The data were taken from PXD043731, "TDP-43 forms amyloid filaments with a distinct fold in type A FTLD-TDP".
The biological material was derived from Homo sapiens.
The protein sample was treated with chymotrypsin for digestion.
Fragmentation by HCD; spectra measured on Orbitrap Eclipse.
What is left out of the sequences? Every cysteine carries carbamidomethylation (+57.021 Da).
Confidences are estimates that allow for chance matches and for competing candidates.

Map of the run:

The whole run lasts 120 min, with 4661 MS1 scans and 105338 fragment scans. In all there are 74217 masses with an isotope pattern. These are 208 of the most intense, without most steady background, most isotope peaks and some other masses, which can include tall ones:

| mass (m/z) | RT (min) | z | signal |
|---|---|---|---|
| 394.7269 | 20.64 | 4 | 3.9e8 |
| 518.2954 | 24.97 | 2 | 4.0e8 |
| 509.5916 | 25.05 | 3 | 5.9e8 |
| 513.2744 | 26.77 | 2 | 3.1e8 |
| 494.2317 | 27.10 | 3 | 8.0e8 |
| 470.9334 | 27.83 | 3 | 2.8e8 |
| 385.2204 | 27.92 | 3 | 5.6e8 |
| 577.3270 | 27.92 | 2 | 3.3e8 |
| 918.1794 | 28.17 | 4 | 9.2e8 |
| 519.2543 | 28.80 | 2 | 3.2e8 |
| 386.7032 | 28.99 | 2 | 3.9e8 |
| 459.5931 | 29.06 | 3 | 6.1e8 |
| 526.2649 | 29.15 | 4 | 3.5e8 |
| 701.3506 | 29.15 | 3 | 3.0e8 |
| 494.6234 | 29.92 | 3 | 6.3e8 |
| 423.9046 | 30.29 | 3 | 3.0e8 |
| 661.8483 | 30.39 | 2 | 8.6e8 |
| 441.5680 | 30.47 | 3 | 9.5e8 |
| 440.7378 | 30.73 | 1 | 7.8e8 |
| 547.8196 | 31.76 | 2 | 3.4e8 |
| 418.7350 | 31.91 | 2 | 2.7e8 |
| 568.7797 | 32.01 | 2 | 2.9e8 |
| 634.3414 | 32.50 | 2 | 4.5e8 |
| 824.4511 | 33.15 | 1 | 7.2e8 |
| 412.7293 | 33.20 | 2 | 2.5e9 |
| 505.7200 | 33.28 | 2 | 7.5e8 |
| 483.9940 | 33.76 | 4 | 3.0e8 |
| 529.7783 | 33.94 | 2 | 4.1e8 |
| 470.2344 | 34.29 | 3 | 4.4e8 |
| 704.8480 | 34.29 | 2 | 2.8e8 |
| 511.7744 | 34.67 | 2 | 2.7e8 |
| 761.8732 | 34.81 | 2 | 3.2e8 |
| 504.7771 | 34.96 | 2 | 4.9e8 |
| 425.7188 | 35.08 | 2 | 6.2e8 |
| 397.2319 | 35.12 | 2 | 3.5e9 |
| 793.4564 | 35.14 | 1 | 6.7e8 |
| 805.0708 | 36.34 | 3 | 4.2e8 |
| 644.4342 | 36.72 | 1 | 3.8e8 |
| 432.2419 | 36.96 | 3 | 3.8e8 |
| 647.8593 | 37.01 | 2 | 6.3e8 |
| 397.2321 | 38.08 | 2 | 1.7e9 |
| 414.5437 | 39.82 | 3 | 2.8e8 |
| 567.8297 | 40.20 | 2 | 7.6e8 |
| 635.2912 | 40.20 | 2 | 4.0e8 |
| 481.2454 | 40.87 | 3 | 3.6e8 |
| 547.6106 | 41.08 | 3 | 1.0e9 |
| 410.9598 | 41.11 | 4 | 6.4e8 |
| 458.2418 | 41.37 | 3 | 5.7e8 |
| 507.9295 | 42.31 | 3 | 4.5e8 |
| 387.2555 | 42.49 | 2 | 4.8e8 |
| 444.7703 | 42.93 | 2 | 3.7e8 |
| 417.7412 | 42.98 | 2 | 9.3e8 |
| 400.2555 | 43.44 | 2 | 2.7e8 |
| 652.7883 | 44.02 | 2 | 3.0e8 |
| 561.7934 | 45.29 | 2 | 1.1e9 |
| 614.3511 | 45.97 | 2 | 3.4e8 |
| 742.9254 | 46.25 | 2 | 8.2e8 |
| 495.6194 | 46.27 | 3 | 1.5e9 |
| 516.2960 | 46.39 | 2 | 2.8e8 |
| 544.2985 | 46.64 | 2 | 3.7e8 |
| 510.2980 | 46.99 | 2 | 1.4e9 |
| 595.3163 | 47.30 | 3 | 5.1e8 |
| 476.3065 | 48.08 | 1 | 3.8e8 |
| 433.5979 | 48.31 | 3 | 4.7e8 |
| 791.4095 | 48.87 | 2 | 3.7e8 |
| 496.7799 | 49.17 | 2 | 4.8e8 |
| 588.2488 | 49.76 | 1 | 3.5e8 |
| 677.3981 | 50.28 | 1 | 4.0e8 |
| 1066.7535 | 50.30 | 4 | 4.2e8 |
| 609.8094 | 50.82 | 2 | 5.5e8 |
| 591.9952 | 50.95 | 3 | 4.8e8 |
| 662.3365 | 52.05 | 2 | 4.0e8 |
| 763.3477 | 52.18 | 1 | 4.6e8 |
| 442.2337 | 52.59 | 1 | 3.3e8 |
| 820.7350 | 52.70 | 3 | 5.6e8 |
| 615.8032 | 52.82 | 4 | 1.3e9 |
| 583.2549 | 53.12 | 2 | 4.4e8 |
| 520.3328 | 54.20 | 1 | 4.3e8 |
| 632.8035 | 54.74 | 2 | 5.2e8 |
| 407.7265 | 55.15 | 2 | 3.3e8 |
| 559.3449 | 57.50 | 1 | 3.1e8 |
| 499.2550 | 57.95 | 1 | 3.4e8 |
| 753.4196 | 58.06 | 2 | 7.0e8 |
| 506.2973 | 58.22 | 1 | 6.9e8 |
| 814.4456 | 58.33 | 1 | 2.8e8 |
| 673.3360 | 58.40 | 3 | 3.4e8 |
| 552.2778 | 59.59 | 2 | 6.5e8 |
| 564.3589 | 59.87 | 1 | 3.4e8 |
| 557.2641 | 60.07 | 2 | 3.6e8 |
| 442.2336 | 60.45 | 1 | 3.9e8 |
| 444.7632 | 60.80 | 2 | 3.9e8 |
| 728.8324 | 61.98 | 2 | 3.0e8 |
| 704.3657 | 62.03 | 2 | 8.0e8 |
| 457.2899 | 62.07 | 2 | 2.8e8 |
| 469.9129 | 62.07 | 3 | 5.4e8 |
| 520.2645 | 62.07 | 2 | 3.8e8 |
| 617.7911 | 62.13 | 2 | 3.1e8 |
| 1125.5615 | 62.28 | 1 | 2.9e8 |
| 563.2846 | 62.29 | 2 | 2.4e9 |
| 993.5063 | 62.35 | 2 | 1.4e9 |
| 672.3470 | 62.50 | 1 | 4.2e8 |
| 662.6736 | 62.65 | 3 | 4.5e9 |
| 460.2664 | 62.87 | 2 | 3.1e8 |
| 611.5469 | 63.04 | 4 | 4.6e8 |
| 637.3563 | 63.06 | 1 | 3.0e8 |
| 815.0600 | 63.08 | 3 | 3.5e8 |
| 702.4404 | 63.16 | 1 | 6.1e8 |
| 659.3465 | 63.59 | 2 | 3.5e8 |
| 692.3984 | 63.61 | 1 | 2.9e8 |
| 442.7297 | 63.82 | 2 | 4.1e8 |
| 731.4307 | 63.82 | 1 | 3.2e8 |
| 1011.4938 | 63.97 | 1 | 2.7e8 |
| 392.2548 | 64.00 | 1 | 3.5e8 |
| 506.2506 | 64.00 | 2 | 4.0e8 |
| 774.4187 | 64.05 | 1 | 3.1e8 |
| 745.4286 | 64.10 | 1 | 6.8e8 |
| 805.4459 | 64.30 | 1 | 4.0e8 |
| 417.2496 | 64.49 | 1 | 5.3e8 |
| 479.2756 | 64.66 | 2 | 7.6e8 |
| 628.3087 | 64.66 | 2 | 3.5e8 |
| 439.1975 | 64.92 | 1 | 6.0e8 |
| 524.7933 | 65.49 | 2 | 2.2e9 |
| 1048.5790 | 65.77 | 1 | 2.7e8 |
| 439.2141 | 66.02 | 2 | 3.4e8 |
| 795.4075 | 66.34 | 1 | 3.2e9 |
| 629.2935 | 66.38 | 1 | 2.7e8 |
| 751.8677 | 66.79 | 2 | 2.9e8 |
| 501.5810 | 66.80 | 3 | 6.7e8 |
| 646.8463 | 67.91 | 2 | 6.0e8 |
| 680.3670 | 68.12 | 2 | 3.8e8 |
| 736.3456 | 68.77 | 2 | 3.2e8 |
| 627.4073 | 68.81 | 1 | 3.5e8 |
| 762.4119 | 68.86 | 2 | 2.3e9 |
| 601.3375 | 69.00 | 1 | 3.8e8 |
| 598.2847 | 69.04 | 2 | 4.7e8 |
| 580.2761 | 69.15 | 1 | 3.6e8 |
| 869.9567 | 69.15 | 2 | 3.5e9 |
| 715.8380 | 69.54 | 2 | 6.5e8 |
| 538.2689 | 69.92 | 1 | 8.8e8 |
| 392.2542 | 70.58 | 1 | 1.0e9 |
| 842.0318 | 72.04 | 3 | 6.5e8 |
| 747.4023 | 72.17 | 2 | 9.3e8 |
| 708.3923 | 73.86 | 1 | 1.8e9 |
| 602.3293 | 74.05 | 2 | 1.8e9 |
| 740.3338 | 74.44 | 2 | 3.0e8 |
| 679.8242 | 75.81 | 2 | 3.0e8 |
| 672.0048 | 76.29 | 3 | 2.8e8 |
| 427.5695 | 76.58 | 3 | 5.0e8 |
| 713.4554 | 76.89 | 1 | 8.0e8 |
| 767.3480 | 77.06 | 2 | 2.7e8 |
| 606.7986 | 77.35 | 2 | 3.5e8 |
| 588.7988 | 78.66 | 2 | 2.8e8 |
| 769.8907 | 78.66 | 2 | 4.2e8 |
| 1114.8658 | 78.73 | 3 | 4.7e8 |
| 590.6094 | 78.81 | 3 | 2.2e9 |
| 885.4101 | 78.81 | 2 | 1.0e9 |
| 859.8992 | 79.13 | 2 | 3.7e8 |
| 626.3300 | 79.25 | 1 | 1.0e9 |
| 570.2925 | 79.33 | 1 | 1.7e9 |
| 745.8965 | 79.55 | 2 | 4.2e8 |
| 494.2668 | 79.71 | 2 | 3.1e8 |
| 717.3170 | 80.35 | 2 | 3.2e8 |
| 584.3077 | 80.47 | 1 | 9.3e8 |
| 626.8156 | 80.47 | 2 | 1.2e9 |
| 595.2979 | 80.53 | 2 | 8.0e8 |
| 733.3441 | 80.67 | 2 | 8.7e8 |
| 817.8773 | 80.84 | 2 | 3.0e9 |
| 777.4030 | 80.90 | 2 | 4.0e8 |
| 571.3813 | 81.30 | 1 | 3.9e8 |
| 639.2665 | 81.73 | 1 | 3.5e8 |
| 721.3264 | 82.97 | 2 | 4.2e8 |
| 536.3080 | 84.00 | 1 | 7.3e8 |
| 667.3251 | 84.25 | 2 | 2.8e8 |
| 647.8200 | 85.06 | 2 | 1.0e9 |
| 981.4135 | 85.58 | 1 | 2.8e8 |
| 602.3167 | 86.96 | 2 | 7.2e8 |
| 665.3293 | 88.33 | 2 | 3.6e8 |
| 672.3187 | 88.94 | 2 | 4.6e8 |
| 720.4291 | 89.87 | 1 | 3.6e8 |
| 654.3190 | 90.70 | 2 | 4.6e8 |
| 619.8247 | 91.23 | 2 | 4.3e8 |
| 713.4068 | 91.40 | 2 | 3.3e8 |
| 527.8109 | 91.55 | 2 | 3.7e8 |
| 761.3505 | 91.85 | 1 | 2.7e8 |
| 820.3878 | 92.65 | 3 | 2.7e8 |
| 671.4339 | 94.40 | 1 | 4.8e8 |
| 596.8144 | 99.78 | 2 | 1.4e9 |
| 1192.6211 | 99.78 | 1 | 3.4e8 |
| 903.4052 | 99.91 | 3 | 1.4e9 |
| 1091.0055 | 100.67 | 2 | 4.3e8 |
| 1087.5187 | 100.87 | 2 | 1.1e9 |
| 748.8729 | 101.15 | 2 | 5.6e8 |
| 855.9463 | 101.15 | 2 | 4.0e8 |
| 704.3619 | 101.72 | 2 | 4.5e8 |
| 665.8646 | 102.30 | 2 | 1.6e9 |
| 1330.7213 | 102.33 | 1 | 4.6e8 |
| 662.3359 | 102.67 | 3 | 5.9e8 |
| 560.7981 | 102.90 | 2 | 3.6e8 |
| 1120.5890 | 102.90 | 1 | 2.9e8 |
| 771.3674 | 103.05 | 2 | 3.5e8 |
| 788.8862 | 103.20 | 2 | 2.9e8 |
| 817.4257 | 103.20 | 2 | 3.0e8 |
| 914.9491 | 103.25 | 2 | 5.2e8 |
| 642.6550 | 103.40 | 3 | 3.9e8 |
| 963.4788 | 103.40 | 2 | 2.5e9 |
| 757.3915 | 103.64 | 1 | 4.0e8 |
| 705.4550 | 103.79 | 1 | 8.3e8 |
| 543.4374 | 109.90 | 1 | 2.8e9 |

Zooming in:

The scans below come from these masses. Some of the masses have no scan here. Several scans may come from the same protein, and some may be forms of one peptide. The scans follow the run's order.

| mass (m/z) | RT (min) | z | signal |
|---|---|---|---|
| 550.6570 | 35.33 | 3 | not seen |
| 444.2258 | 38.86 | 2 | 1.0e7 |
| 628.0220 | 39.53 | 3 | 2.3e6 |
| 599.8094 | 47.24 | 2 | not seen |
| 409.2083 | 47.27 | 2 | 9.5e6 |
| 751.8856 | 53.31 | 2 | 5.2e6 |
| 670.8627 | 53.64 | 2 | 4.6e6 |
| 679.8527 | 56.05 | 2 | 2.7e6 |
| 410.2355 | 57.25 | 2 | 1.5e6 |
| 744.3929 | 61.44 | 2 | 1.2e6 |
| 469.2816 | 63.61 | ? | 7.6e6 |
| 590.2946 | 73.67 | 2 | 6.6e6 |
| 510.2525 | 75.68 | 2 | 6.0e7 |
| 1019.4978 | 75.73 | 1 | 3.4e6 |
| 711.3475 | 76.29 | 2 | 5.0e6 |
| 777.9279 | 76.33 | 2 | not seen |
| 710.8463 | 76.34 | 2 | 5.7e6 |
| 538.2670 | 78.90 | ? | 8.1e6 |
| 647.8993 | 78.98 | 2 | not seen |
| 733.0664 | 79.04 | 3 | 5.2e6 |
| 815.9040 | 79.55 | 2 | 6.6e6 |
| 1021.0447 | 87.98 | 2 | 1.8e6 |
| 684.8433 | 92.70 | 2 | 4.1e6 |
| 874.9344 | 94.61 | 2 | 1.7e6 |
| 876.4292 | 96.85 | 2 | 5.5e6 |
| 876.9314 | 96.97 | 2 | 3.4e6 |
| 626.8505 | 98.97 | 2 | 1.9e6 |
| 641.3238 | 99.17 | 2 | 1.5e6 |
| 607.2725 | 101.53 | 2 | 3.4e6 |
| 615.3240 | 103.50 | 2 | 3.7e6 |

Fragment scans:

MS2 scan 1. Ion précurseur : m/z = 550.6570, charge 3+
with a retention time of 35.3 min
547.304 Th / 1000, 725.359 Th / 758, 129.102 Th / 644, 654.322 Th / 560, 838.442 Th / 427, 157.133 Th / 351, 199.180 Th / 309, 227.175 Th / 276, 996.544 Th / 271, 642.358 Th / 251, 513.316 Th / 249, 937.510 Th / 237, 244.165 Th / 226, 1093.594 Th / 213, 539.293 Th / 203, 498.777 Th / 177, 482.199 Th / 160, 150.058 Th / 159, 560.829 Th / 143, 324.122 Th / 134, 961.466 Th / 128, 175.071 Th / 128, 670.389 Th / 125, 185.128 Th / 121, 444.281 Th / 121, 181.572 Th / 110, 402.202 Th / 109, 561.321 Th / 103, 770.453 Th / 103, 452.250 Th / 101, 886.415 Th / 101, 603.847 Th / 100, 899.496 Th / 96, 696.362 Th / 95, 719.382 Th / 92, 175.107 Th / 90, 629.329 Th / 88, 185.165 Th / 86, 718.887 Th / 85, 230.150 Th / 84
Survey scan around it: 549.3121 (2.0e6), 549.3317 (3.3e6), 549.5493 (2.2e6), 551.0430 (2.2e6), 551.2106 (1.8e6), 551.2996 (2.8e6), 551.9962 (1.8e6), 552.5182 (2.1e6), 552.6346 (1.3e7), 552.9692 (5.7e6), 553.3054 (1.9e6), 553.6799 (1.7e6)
Peaks accounted for:
a2: 175.107
b4: 444.281
internal PPEK: 452.250
y9++: 498.777
y5: 513.316
y10++: 547.304
y11++: 603.847
y6: 642.358
y7: 770.453
y8: 899.496
y9: 996.544
y10: 1093.594
Sequences that fit:
1. TTKILPPEKEGALPR | 99%

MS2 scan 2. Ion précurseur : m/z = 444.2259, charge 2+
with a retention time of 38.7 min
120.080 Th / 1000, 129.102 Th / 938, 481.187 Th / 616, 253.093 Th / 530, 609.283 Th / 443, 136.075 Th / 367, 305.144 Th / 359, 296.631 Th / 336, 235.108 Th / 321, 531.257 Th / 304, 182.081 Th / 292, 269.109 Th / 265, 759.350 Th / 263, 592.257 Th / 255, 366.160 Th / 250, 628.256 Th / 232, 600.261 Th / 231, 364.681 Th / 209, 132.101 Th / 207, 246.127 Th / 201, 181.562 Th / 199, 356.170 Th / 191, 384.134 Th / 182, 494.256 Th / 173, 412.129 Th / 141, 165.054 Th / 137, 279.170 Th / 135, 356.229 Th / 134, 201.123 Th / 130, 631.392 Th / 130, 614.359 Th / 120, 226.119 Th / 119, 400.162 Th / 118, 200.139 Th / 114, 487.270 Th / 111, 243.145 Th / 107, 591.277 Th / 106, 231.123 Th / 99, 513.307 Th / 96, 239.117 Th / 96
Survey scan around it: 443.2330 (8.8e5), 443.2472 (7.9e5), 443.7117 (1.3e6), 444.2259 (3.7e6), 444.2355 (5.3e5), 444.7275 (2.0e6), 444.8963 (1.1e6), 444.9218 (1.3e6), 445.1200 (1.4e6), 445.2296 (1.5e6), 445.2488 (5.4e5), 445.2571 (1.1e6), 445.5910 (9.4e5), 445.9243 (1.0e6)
Peaks accounted for:
imm(F): 120.080
y1: 132.101
b4-NH3++: 239.117
y2: 279.170
b5-NH3++: 296.631
b5++: 305.144
internal PMH: 366.160
internal MHD: 384.134
internal HDF: 400.162
internal PMHD: 481.187
b4: 494.256
y4: 531.257
b5-NH3: 592.257
b5: 609.283
internal PMHDF: 628.256
y6: 759.350
Sequences that fit:
1. KPMHDFL | 99%

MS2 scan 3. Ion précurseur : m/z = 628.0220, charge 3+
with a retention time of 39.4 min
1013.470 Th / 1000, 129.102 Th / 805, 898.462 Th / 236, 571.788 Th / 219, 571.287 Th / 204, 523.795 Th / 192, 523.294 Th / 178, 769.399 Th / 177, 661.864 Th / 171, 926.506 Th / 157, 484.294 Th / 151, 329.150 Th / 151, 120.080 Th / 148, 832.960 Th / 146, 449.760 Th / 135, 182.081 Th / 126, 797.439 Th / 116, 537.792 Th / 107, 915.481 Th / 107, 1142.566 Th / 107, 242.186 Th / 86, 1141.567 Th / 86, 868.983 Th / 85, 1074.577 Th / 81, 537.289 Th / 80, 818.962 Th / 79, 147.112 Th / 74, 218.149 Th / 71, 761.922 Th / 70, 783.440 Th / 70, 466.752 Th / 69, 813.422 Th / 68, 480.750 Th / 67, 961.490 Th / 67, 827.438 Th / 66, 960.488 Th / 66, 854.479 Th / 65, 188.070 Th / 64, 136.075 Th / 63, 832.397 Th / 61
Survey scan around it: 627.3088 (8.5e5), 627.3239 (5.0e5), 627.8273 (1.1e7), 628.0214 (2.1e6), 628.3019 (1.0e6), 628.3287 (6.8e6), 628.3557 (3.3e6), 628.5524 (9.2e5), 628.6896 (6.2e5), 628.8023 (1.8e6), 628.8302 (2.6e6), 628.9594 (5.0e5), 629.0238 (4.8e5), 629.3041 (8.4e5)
Peaks accounted for:
y1-H2O: 129.102
y1: 147.112
y2: 218.149
b9++: 484.294
b12++: 661.864
b14++: 761.922
b15++: 797.439
b16++: 832.960
y17-H2O++: 854.479
y9-NH3: 898.462
y9: 915.481
Sequences that fit:
1. RRTGVIGVQPEEVTAAAK | 90%

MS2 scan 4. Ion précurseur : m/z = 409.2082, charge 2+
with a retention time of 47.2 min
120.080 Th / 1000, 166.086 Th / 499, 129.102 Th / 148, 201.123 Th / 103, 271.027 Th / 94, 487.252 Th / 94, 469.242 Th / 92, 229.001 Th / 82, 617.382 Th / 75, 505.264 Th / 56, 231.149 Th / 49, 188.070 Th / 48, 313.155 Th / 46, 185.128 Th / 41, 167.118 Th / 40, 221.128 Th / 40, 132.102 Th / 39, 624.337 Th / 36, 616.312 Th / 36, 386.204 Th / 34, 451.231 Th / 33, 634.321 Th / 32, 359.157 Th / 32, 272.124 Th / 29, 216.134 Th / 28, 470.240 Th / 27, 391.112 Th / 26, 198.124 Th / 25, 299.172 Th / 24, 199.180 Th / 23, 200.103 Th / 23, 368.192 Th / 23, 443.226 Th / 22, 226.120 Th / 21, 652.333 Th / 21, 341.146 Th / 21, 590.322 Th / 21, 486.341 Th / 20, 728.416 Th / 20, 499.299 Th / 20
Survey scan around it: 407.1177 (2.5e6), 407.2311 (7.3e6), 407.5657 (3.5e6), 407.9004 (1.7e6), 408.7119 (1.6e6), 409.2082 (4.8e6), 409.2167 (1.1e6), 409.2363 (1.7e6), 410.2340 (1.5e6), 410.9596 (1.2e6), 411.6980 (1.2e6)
Peaks accounted for:
imm(F): 120.080
y1: 166.086
b2-H2O: 198.124
b2: 216.134
y2: 313.155
b4-H2O: 386.204
b5-H2O: 487.252
b5: 505.264
a6: 624.337
b6-H2O: 634.321
b6: 652.333
Sequences that fit:
1. KSSTTFF | 95%

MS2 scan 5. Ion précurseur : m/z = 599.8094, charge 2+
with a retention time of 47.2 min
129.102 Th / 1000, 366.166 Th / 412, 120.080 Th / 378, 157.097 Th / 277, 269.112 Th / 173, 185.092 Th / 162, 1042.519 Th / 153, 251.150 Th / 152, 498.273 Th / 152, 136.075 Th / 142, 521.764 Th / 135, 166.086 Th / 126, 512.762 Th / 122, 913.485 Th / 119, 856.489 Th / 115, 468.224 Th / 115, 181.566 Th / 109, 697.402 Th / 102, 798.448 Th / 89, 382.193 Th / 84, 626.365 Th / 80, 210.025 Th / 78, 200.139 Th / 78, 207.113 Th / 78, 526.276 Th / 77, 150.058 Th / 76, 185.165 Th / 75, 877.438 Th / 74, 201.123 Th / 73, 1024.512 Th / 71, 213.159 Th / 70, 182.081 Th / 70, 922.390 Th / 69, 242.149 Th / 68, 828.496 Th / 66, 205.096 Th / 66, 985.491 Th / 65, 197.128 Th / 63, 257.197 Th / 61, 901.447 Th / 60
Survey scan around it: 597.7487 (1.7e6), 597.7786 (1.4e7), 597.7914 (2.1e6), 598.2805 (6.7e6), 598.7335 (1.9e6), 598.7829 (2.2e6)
Peaks accounted for:
imm(F): 120.080
a2: 129.102
b2: 157.097
y1: 166.086
internal AK: 200.139
internal GF: 205.096
internal KK: 257.197
y4: 498.273
y9-H2O++: 512.762
y9++: 521.764
y5: 626.365
y6: 697.402
y7: 798.448
y8: 913.485
y9-H2O: 1024.512
y9: 1042.519
Sequences that fit:
1. GVEDTAKKGFF | 99%

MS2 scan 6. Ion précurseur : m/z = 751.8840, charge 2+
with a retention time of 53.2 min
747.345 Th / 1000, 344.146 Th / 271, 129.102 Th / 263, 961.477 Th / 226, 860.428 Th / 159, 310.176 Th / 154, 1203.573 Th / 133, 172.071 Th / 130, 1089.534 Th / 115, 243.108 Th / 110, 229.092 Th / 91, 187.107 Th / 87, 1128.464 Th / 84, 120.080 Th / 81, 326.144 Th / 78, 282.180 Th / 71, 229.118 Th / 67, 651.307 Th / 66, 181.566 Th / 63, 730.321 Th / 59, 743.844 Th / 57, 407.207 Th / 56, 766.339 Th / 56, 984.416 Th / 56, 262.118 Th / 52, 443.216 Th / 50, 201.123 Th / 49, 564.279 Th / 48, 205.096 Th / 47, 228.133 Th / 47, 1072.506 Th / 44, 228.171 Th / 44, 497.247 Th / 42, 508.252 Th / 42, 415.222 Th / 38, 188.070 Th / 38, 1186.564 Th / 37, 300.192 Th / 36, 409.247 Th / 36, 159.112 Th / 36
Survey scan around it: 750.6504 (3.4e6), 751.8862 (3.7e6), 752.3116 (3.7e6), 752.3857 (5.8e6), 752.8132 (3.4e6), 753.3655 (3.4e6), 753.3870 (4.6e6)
Peaks accounted for:
a2: 159.112
b2: 187.107
internal SI: 201.123
internal IN: 228.133
internal NQ: 243.108
b3-H2O: 282.180
b3: 300.192
y3: 407.207
internal PNER: 497.247
y6-NH3: 730.321
y6: 747.345
y7: 860.428
y8: 961.477
y9-NH3: 1072.506
y9: 1089.534
y10: 1203.573
Sequences that fit:
1. VSINQTIPNERTM | 99%

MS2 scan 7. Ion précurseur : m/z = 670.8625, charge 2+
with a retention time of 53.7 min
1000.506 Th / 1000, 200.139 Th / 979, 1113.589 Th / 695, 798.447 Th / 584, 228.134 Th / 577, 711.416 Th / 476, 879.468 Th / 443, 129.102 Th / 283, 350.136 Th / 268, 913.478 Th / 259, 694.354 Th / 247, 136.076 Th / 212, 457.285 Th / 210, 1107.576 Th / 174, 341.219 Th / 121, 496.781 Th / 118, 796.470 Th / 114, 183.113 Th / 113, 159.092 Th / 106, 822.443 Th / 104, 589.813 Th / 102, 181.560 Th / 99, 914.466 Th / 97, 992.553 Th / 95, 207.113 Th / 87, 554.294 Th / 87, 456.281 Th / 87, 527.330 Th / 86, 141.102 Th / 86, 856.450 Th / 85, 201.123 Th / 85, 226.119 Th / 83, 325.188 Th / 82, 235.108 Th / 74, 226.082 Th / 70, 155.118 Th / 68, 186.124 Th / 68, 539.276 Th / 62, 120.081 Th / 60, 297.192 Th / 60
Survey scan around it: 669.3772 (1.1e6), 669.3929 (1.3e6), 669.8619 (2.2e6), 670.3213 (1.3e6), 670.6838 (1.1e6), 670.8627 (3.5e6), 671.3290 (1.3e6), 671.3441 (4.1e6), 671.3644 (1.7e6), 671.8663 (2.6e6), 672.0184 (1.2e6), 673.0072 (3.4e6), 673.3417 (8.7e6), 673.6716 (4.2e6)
Peaks accounted for:
internal IS-H2O: 183.113
a2: 200.139
internal IS: 201.123
b2: 228.134
b3: 341.219
y5: 527.330
y7: 711.416
y8: 798.447
y9: 913.478
y10: 1000.506
y11: 1113.589
Sequences that fit:
1. NIISDSPSPIAAR | 99%

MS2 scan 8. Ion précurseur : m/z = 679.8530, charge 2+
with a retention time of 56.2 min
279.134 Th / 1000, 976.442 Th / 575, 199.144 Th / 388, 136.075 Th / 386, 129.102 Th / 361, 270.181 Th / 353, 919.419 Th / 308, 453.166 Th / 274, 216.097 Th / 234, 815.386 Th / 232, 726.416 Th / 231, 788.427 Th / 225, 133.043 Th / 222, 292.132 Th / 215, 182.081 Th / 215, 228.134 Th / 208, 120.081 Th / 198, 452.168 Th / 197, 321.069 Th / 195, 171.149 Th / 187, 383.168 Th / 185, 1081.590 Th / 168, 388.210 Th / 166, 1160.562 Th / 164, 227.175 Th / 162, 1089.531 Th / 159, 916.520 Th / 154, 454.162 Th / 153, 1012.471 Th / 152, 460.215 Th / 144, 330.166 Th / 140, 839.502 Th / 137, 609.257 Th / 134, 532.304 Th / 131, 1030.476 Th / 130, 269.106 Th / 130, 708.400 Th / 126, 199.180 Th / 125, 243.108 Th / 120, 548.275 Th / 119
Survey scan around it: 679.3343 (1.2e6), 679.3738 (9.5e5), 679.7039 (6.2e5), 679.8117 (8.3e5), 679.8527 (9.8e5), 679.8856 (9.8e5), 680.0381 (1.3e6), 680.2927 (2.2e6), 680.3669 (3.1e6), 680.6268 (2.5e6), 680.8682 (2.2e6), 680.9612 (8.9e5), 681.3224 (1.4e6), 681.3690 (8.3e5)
Peaks accounted for:
y1-H2O: 129.102
a2: 171.149
b2: 199.144
b3: 270.181
y9++: 460.215
y5: 609.257
y9: 919.419
y10: 976.442
y11: 1089.531
y12: 1160.562
Sequences that fit:
1. VVALGPGGVSMDEK | 90%

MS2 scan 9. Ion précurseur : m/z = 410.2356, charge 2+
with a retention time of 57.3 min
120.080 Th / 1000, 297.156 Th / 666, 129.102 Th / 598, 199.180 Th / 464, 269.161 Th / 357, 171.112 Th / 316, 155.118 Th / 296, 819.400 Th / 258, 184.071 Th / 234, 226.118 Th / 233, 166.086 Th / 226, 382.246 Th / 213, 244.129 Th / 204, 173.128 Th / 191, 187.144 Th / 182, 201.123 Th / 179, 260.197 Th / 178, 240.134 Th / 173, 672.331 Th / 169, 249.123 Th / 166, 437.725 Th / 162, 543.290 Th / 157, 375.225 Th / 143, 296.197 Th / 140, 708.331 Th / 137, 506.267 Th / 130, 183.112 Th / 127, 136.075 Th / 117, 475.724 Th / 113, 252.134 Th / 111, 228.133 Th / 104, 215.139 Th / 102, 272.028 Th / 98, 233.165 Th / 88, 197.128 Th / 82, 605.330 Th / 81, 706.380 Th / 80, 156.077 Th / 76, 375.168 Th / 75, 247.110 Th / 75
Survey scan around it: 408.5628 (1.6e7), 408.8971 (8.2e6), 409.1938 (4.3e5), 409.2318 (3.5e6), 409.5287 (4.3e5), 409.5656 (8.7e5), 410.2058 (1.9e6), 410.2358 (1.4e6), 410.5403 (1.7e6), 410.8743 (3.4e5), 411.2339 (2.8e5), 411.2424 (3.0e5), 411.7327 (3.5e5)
Peaks accounted for:
a2: 187.144
b2-H2O: 197.128
b2: 215.139
y2-H2O: 244.129
b3-H2O: 296.197
y3-H2O: 375.168
y4: 506.267
y5: 605.330
y6: 706.380
Sequences that fit:
1. LTVLMKD | 55%
2. ITVMDKL | 30%

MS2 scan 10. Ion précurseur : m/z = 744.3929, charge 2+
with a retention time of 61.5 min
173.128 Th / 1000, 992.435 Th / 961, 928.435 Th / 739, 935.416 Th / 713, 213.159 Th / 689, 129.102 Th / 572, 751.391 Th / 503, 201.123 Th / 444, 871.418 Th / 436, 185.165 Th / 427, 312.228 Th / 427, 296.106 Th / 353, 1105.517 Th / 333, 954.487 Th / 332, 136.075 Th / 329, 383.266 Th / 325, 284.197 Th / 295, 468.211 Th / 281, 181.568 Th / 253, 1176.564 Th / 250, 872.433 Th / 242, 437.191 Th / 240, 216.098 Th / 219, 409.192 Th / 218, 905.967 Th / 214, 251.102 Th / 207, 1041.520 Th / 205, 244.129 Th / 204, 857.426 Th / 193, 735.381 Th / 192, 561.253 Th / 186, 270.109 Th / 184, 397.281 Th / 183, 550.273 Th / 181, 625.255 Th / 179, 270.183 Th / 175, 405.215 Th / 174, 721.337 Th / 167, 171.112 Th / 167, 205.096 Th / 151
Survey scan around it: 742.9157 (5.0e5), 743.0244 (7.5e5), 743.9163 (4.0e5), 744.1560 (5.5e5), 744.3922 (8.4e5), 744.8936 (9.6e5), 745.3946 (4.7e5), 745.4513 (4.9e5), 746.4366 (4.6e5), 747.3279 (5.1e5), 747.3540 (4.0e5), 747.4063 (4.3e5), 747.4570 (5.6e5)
Peaks accounted for:
y1-H2O: 129.102
a2: 185.165
b2: 213.159
internal GVS: 244.129
internal VVA: 270.183
internal VAL: 284.197
b3: 312.228
b4: 383.266
y9++: 468.211
y5-CH4SO: 561.253
y5: 625.255
precursor-H2O++: 735.381
y9-CH4SO: 871.418
y10-CH4SO: 928.435
y9: 935.416
y10: 992.435
y11-CH4SO: 1041.520
y11: 1105.517
y12: 1176.564
Sequences that fit:
1. LVVALGPGGVSM[+15.9949]DEK | 85%

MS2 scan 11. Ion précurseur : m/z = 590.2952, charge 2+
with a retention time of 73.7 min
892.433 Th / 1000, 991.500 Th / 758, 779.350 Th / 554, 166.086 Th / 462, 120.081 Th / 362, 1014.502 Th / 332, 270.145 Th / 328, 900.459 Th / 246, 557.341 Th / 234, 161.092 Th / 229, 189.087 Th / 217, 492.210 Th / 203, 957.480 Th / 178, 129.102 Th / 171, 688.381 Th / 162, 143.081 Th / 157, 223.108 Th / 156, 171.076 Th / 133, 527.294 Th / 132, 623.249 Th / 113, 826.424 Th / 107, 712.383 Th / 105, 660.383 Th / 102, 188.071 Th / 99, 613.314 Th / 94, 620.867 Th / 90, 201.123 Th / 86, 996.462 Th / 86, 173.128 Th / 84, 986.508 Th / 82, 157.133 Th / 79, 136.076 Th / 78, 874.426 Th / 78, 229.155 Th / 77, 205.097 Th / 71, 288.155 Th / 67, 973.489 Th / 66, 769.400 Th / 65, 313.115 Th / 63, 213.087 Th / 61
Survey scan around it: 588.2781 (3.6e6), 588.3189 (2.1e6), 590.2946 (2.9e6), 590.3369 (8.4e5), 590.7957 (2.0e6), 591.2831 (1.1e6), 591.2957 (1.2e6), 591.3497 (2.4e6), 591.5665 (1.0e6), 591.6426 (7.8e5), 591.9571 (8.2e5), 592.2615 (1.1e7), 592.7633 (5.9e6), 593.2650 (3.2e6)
Peaks accounted for:
imm(F): 120.081
a2: 161.092
y1: 166.086
b2-H2O: 171.076
internal TV-CO: 173.128
b2: 189.087
internal TV: 201.123
y2-H2O: 205.097
internal PD: 213.087
y2: 223.108
b3-H2O: 270.145
b3: 288.155
y5: 492.210
b5: 557.341
y6: 623.249
a6: 660.383
b6: 688.381
y7: 779.350
y8-H2O: 874.426
y8: 892.433
b8: 900.459
b9: 957.480
y9-H2O: 973.489
a10: 986.508
y9: 991.500
b10: 1014.502
Sequences that fit:
1. STVIRMPDGGF | 99%

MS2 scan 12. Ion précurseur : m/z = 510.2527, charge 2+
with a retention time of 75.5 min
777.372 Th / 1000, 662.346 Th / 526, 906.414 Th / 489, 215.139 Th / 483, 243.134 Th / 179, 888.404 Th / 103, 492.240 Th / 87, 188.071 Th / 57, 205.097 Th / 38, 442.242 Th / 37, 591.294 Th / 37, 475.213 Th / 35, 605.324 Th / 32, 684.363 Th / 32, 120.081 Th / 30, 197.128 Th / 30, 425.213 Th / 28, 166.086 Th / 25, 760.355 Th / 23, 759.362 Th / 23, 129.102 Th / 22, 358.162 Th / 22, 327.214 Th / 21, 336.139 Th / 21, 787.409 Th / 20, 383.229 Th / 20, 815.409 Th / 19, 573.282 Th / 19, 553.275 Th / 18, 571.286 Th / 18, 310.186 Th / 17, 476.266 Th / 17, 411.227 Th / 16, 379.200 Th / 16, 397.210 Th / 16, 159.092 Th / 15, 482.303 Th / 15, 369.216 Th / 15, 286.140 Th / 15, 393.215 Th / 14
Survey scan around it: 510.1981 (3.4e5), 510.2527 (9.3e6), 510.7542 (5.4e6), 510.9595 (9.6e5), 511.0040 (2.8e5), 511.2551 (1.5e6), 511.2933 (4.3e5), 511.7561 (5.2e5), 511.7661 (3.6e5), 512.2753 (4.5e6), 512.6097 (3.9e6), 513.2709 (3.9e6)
Peaks accounted for:
imm(W): 159.092
y1: 205.097
a2: 215.139
b2: 243.134
internal DGI: 286.140
internal GIR: 327.214
y2: 336.139
b3: 358.162
internal DGIR: 442.242
y3-NH3: 475.213
y3: 492.240
y4: 605.324
y5: 662.346
b6: 684.363
y6-H2O: 759.362
y6: 777.372
a7: 787.409
b7: 815.409
y7-H2O: 888.404
y7: 906.414
Sequences that fit:
1. LEDGIRMW | 99%

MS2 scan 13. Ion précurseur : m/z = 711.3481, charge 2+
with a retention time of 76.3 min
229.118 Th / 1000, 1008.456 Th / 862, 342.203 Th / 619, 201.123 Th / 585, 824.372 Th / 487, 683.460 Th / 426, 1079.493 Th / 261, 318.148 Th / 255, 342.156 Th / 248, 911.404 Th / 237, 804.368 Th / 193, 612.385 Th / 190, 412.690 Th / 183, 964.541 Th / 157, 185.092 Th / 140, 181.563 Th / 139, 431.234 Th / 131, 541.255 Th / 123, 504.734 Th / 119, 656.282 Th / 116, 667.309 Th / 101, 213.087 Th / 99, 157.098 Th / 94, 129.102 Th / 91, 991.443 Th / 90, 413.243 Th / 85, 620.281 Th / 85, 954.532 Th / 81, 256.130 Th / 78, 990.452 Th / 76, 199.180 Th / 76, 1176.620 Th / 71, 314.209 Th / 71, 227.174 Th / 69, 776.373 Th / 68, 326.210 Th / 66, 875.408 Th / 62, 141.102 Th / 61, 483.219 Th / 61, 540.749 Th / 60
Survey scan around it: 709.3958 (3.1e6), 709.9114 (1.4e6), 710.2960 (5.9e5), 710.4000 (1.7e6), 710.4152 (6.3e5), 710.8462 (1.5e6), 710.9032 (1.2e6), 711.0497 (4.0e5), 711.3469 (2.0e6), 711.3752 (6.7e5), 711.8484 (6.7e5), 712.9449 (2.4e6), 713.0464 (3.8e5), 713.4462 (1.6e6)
Peaks accounted for:
internal PS-CO: 157.098
internal PS: 185.092
internal LI-CO: 199.180
a2: 201.123
internal LI: 227.174
b2: 229.118
internal APS: 256.130
a3: 314.209
y2: 342.156
b3: 342.203
y7++: 412.690
b4: 413.243
internal PADAQ: 483.219
y9++: 504.734
y4: 541.255
internal PADAQH: 620.281
y5: 656.282
y7: 824.372
y8: 911.404
y9-H2O: 990.452
y9: 1008.456
y10: 1079.493
Sequences that fit:
1. DLIAPSPADAQHW with an M+1 precursor | 99%

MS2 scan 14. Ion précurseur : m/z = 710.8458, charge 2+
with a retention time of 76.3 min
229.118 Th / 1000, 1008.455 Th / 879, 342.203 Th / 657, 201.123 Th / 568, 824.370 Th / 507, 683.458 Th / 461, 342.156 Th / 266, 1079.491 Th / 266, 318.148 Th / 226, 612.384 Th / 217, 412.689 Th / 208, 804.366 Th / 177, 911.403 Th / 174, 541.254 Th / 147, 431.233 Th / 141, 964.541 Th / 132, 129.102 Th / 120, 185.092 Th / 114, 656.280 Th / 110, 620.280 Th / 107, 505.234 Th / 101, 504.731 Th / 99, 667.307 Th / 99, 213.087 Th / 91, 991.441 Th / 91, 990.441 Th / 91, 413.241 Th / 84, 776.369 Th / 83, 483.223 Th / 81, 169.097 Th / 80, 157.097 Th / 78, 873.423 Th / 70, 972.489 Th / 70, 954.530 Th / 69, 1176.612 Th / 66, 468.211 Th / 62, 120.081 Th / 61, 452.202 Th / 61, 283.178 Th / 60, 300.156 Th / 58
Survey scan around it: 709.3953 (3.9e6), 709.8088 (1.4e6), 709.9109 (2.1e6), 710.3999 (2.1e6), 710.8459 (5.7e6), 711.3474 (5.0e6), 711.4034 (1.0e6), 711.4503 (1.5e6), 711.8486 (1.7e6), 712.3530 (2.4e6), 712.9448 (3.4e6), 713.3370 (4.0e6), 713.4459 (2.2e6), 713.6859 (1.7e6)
Peaks accounted for:
internal PS-CO: 157.097
internal AP: 169.097
internal PS: 185.092
a2: 201.123
b2: 229.118
y2: 342.156
b3: 342.203
y7++: 412.689
b4: 413.241
y3-H2O: 452.202
internal PSPAD: 468.211
internal PADAQ: 483.223
y9++: 504.731
y9++ isotope: 505.234
y4: 541.254
internal PADAQH: 620.280
y5: 656.280
y7: 824.370
y8: 911.403
y9-H2O: 990.441
y9-H2O isotope: 991.441
y9: 1008.455
y10: 1079.491
Sequences that fit:
1. DLIAPSPADAQHW | 99%

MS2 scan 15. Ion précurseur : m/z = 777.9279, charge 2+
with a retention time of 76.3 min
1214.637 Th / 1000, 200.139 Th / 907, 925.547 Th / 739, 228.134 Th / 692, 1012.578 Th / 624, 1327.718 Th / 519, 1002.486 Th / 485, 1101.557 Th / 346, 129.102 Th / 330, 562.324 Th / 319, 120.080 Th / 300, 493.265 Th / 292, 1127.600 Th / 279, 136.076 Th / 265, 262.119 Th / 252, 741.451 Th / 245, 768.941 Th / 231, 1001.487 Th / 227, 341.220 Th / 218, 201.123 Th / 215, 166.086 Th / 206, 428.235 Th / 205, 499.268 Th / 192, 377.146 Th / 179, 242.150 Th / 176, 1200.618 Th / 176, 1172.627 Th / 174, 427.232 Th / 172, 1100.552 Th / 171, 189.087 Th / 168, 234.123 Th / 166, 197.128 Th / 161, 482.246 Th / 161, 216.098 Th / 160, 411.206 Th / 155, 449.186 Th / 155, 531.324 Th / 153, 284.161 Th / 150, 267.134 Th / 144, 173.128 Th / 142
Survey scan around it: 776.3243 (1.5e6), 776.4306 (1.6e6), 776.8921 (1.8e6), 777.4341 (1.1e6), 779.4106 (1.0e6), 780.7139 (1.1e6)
Relative to scan 7, the neutral mass is about 214.13 Da heavier. Shared peaks include scan 7's b2 and b3. Shifted by that mass: that scan's y7 to 925.547 (y9 here), y8 to 1012.578 (y10 here), y9 to 1127.600 (y11 here), y10 to 1214.637 (y12 here), y11 to 1327.718 (y13 here).
Peaks accounted for:
internal IS-CO: 173.128
a2: 200.139
internal IS: 201.123
b2: 228.134
b3: 341.220
y5: 531.324
y9: 925.547
y10: 1012.578
y11: 1127.600
y12: 1214.637
y13: 1327.718
Sequences that fit:
1. NIISDSPSPIAARTL | 99%

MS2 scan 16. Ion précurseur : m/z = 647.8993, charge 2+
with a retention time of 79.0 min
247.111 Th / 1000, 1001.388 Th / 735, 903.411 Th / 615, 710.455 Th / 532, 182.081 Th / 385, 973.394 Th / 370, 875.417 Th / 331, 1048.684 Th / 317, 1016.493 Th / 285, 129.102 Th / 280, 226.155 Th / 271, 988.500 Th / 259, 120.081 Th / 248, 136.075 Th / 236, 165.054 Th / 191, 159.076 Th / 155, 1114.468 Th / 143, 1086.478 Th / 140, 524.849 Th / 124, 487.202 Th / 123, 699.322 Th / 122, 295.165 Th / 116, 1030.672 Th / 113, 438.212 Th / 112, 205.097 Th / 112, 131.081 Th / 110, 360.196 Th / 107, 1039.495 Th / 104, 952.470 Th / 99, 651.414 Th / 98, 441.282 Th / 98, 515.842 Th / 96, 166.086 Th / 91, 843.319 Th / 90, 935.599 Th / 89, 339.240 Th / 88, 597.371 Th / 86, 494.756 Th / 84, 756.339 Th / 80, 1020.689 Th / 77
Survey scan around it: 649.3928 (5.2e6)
Peaks accounted for:
a2: 129.102
y2: 247.111
internal LPK: 339.240
y3: 360.196
b11-H2O++: 515.842
b11++: 524.849
b7: 597.371
b8: 710.455
b10: 935.599
a11: 1020.689
b11-H2O: 1030.672
b11: 1048.684
Sequences that fit:
1. VGIKGAALPKLPM | 85%

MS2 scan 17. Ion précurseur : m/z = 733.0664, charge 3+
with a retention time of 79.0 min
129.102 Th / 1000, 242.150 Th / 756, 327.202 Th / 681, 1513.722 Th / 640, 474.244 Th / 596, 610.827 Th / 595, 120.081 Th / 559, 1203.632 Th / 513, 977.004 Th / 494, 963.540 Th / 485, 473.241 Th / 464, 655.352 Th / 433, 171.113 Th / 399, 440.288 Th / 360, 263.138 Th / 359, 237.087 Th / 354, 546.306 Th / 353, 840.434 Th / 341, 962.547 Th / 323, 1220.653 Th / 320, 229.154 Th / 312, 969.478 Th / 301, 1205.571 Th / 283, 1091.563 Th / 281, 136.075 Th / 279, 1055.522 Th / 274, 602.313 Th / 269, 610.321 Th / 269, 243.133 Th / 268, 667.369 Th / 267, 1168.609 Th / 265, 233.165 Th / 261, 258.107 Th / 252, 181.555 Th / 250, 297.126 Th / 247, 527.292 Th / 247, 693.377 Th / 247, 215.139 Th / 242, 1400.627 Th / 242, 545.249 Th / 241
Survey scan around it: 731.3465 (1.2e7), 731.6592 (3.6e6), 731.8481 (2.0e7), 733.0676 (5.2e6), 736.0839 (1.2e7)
Peaks accounted for:
b2-NH3++: 120.081
internal PTK: 327.202
internal LPTK: 440.288
b5: 527.292
b6: 655.352
b8: 840.434
b9: 969.478
b18++: 977.004
b13: 1400.627
b14: 1513.722
Sequences that fit:
1. RVGDVQGQESESQLPTKIIL | 90%

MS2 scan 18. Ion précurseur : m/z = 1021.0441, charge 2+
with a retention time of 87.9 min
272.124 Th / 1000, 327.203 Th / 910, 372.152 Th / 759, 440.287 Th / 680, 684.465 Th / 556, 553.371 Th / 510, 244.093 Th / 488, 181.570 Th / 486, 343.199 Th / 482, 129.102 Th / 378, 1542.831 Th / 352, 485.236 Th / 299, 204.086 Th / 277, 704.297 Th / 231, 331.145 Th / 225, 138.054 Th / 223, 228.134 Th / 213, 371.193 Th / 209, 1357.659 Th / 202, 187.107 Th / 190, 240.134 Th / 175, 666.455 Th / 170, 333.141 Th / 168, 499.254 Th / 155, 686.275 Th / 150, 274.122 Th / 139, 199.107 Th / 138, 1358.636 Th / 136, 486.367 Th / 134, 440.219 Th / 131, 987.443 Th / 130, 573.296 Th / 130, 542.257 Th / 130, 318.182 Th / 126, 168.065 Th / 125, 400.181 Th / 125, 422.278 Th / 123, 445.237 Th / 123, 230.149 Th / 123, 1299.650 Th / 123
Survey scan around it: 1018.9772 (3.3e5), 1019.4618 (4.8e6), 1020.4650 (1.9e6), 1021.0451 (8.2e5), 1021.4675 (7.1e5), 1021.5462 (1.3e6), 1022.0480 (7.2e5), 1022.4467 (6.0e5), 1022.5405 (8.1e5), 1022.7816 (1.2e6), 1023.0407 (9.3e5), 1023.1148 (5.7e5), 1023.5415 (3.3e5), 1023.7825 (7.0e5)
Peaks accounted for:
a2: 129.102
b3: 272.124
internal PTK: 327.203
a4: 343.199
b4: 371.193
internal GDVQ: 400.181
internal LPTK: 440.287
y4: 486.367
b5: 499.254
internal PTKII: 553.371
y6-H2O: 666.455
y6: 684.465
y14: 1542.831
Sequences that fit:
1. VGDVQGQESESQLPTKIIL | 90%

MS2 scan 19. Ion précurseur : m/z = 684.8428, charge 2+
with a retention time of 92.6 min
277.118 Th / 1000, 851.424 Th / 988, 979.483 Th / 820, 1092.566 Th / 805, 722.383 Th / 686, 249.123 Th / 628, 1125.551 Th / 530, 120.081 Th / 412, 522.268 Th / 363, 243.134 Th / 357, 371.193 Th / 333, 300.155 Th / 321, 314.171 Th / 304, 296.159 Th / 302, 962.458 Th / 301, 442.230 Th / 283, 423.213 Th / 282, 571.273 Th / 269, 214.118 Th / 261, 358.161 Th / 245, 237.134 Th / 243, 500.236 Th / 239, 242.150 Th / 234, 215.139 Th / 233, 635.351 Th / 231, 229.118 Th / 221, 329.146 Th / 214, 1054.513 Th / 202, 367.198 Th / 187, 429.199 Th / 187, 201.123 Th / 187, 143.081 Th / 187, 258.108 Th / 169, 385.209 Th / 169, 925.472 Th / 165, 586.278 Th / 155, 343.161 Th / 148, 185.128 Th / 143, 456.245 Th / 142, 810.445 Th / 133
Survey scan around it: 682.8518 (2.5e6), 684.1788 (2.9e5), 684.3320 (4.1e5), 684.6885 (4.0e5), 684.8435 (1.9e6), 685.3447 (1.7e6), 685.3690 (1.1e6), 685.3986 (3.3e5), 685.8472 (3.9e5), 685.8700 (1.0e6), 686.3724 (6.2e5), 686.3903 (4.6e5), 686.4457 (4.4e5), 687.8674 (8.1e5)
Peaks accounted for:
imm(F): 120.081
internal IA: 185.128
internal SI: 201.123
internal EL-CO: 215.139
internal LQ: 242.150
internal EL: 243.134
a2: 249.123
internal QE: 258.108
b2: 277.118
internal ELQ: 371.193
internal ELQE: 500.236
y4: 522.268
y5: 635.351
y6: 722.383
y7: 851.424
y8-NH3: 962.458
y8: 979.483
y9: 1092.566
Sequences that fit:
1. FELQESIAREF | 99%

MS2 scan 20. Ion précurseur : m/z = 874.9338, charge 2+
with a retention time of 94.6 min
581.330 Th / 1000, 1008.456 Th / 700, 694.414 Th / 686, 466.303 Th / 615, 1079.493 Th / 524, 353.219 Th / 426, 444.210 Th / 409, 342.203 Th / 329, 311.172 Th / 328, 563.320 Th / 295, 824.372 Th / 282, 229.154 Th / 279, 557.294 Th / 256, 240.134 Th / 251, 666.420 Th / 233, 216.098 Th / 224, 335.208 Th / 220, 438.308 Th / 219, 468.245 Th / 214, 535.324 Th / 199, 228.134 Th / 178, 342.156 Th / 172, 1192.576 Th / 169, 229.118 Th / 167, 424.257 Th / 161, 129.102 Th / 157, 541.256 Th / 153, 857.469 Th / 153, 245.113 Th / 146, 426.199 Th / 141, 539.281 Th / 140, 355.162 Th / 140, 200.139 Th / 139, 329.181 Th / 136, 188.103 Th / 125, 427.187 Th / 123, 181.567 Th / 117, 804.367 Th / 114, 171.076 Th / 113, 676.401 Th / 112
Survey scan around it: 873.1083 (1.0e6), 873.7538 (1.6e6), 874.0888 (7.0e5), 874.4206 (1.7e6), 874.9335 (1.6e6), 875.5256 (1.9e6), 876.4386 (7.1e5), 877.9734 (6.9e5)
Relative to scan 14, this peptide measures about 328.18 Da heavier. The peaks in common include that scan's y2, y4, y7, y9 and y10. Shifted by that mass: scan 14's b2 to 557.294 (b5 here).
Peaks accounted for:
a2: 188.103
b2: 216.098
b3-H2O: 311.172
b3: 329.181
y2: 342.156
internal LDL: 342.203
internal PADA: 355.162
b4-H2O: 426.199
b4-NH3: 427.187
b4: 444.210
b5-H2O: 539.281
y4: 541.256
b5: 557.294
y7: 824.372
y9: 1008.456
y10: 1079.493
y11: 1192.576
Sequences that fit:
1. NTLDLIAPSPADAQHW | 99%

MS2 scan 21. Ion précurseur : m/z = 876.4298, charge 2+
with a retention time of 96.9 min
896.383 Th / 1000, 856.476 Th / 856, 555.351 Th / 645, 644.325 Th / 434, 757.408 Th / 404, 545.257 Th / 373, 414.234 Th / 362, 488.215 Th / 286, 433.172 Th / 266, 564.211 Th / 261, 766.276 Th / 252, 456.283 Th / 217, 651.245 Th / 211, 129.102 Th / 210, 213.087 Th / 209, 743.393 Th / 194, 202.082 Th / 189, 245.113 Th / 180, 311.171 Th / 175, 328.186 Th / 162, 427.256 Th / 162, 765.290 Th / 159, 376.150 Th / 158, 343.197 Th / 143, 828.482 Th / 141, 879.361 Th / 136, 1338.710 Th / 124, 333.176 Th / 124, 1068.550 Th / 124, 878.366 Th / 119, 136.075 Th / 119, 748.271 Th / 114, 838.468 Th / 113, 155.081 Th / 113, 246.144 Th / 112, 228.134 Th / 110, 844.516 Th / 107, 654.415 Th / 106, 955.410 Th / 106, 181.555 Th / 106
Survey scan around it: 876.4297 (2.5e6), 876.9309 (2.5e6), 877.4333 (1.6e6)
Peaks accounted for:
imm(Y): 136.075
internal SN: 202.082
internal PD: 213.087
y2-H2O: 228.134
y2: 246.144
internal DVL: 328.186
y3: 333.176
internal VKD: 343.197
internal PDY: 376.150
internal DVLV: 427.256
internal PDYG: 433.172
internal KDVL: 456.283
b5: 545.257
internal PDYGM: 564.211
b6: 644.325
internal PDYGMS: 651.245
b7: 757.408
a8: 828.482
b8-H2O: 838.468
b8: 856.476
y8-H2O: 878.366
y8-NH3: 879.361
y8: 896.383
b10: 1068.550
Sequences that fit:
1. DSVKDVLVPDYGMSNL | 90%

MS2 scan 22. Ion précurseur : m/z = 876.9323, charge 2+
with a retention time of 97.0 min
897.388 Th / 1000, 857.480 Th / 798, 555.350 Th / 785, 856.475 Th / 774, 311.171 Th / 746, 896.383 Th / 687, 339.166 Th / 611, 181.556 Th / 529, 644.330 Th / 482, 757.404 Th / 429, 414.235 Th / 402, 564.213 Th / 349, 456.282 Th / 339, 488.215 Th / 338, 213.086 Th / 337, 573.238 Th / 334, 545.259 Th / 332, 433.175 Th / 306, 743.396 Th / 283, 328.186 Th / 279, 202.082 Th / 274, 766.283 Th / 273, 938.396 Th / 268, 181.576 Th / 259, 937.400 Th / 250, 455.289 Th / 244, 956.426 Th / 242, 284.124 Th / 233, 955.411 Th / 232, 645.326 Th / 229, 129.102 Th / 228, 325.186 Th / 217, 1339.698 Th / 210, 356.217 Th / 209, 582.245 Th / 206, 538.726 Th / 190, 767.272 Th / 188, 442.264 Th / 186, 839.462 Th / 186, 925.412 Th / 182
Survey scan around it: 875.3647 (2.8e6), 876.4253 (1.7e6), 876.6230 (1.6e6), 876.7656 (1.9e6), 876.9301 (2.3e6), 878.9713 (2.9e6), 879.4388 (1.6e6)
Peaks accounted for:
b3-H2O: 284.124
internal DVL: 328.186
internal PDYG: 433.175
internal VKDV: 442.264
internal KDVL: 456.282
b5: 545.259
internal PDYGM: 564.213
b6: 644.330
b7: 757.404
b8-NH3: 839.462
b8: 856.475
b8 isotope: 857.480
y8: 896.383
y8 isotope: 897.388
Sequences that fit:
1. DSVKDVLVPDYGMSNL with an M+1 precursor | 90%

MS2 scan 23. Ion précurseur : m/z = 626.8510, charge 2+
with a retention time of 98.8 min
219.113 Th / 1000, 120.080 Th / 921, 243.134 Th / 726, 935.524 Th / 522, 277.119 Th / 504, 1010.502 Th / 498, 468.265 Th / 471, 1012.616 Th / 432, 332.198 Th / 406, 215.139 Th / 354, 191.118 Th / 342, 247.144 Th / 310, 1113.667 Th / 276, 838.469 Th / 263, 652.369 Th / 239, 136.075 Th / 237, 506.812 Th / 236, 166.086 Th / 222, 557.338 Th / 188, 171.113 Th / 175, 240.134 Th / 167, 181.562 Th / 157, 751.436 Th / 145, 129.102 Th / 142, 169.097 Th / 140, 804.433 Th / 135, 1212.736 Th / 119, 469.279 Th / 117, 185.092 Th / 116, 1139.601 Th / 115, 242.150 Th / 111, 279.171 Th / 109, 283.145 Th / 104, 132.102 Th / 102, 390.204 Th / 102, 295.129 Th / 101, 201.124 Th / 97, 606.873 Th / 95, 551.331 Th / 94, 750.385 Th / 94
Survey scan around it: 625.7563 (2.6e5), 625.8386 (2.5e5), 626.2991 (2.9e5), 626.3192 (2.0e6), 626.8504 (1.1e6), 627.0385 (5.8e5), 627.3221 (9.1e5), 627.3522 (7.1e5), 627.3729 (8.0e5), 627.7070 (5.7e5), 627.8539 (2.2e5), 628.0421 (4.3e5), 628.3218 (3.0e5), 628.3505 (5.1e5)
Peaks accounted for:
imm(F): 120.080
y1: 132.102
b2: 171.113
y2: 279.171
y9++: 468.265
internal PSVGK: 469.279
y6: 652.369
y7: 751.436
y8: 838.469
y9: 935.524
y11: 1139.601
Sequences that fit:
1. IGFPSVGKSTFL | 99%

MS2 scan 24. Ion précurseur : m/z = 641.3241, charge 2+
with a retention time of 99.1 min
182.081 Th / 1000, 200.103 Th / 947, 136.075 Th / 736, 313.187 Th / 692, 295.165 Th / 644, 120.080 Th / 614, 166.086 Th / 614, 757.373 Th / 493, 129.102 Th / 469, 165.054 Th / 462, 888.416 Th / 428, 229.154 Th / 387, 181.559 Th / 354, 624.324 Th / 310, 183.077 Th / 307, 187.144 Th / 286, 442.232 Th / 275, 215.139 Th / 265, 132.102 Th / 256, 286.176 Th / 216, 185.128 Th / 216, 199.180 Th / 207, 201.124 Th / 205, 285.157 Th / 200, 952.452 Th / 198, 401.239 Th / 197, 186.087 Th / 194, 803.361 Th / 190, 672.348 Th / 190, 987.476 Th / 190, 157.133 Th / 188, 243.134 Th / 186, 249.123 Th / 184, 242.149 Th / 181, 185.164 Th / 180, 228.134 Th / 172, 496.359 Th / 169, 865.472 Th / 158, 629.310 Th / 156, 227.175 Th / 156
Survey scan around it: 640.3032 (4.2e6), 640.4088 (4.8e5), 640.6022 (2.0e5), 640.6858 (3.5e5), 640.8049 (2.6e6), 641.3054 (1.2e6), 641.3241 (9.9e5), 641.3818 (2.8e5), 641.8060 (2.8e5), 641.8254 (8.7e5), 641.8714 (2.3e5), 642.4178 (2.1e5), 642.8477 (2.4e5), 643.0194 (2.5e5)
Peaks accounted for:
imm(Y): 136.075
a2: 157.133
y1: 182.081
b2: 185.128
y2: 295.165
b3: 313.187
b4: 442.232
b7: 757.373
b8: 888.416
b9: 987.476
Sequences that fit:
1. LAQELSDMVIY | 99%

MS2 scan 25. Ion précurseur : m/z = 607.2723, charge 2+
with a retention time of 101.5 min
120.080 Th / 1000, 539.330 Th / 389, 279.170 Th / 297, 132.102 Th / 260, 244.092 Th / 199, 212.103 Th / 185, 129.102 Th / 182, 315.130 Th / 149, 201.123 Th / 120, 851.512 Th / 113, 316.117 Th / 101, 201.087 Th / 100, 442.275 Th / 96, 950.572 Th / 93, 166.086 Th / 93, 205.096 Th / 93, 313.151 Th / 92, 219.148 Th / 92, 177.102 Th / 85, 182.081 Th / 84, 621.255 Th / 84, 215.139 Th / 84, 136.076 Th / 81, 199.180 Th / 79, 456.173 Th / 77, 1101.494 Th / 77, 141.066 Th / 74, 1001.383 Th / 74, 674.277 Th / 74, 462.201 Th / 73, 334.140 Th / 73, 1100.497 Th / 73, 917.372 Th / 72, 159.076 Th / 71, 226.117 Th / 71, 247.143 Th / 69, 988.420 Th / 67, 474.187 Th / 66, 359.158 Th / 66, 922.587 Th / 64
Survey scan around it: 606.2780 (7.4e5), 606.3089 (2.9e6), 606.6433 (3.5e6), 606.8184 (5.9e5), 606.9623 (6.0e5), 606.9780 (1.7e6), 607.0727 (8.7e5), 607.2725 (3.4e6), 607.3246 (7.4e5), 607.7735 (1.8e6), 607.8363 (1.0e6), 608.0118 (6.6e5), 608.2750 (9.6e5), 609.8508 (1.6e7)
Peaks accounted for:
imm(F): 120.080
y1: 132.102
b2-H2O: 141.066
b2: 159.076
internal AE: 201.087
b3-H2O: 212.103
internal DQ: 244.092
y2: 279.170
internal ADQ: 315.130
internal AED: 316.117
internal DFA: 334.140
b4: 359.158
b5-H2O: 456.173
internal FADQ: 462.201
b5: 474.187
b6: 621.255
b7-H2O: 674.277
b9-H2O: 917.372
Sequences that fit:
1. GTAEDFADQFL | 99%

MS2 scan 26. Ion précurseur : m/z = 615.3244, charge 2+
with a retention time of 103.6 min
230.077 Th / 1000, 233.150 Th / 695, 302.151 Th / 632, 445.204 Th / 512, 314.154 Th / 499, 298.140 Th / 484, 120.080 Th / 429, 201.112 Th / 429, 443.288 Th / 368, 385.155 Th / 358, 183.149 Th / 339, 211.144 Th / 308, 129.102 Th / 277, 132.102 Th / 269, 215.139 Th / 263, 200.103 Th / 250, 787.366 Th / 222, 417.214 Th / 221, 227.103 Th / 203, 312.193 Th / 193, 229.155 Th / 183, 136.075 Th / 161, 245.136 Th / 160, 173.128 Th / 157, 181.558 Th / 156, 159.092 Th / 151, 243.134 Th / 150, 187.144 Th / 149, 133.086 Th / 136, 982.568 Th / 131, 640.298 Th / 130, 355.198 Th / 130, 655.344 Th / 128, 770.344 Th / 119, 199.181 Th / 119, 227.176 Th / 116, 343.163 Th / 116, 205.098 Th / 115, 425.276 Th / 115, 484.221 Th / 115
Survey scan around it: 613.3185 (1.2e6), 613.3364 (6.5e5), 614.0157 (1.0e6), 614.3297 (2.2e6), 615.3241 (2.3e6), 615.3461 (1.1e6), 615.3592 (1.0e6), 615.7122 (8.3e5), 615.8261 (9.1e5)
Peaks accounted for:
imm(F): 120.080
y1: 132.102
y2-H2O: 215.139
b2: 230.077
y2: 233.150
internal PEA: 298.140
internal PIT: 312.193
b3: 343.163
y4-H2O: 425.276
y4: 443.288
b6: 640.298
internal PEAFPI: 655.344
b7-NH3: 770.344
b7: 787.366
y9-H2O: 982.568
Sequences that fit:
1. DNLPEAFPITL | 99%

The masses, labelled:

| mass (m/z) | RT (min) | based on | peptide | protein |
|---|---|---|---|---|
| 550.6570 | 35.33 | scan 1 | TTKILPPEKEGALPR | ATP2B3 (or a close relative) |
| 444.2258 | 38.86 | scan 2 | KPMHDFL | SURF4 |
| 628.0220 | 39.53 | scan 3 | RRTGVIGVQPEEVTAAAK | VCPIP1 |
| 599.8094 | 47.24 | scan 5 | GVEDTAKKGFF | VPS52 |
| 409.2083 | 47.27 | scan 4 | KSSTTFF | VCPIP1 |
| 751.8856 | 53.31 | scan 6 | VSINQTIPNERTM | VPS52 |
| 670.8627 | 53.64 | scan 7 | NIISDSPSPIAAR | RASA1 |
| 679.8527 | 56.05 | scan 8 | VVALGPGGVSMDEK | SURF4 |
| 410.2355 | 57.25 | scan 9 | LTVLMKD (uncertain) | - |
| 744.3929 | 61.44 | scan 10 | LVVALGPGGVSM[+15.9949]DEK | SURF4 |
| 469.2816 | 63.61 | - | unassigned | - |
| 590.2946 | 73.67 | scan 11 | STVIRMPDGGF | ATP2B3 |
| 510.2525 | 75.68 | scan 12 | LEDGIRMW | SURF4 |
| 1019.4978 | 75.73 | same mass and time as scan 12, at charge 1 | LEDGIRMW | SURF4 |
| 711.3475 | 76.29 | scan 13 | DLIAPSPADAQHW with an M+1 precursor | PLCD1 |
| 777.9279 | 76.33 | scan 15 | NIISDSPSPIAARTL | RASA1 |
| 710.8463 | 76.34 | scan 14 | DLIAPSPADAQHW | PLCD1 |
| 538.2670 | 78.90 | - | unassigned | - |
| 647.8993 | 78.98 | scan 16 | VGIKGAALPKLPM | VCPIP1 |
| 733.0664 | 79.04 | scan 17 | RVGDVQGQESESQLPTKIIL | VCPIP1 |
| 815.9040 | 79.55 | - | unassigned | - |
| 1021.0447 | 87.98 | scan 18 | VGDVQGQESESQLPTKIIL | VCPIP1 |
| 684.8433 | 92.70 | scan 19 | FELQESIAREF | VCPIP1 |
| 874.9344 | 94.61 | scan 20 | NTLDLIAPSPADAQHW | PLCD1 |
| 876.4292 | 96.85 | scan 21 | DSVKDVLVPDYGMSNL | VCPIP1 |
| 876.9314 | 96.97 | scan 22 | DSVKDVLVPDYGMSNL with an M+1 precursor | VCPIP1 |
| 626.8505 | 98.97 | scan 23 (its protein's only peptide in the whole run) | IGFPSVGKSTFL | DRG2 (rests on one peptide) |
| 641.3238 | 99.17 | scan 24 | LAQELSDMVIY | PLCD1 |
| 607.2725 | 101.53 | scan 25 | GTAEDFADQFL | SURF4 |
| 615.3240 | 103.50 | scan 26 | DNLPEAFPITL | VCPIP1 |

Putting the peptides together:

- Scans 1 and 11: 2 peptides of Plasma membrane calcium-transporting ATPase 3 (ATP2B3, Q16720). These scans cover residues 523-537 and 584-594 of its 1220 residues. 1 of the peptides could also come from a close relative.
- Scans 2, 8, 10, 12 and 25: 5 peptides of Surfeit locus protein 4 (SURF4, O15260). These scans cover residues 8-18, 38-45, 229-235 and 251-265 of its 269 residues.
- Scans 3, 4, 16, 17, 18, 19, 21, 22 and 26: 8 peptides of Deubiquitinating protein VCPIP1 (VCPIP1, Q96JH7). These scans cover residues 359-371, 441-458, 520-535, 586-596, 675-694 and 792-808 of its 1222 residues.
- Scans 5 and 6: 2 peptides of Vacuolar protein sorting-associated protein 52 homolog (VPS52, Q8N1B4). These scans cover residues 323-333 and 521-533 of its 723 residues.
- Scans 7 and 15: 2 peptides of Ras GTPase-activating protein 1 (RASA1, P20936). These scans cover residues 916-930 of its 1047 residues.
- Scans 13, 14, 20 and 24: 3 peptides of 1-phosphatidylinositol 4,5-bisphosphate phosphodiesterase delta-1 (PLCD1, P51178). These scans cover residues 106-121 and 488-498 of its 756 residues.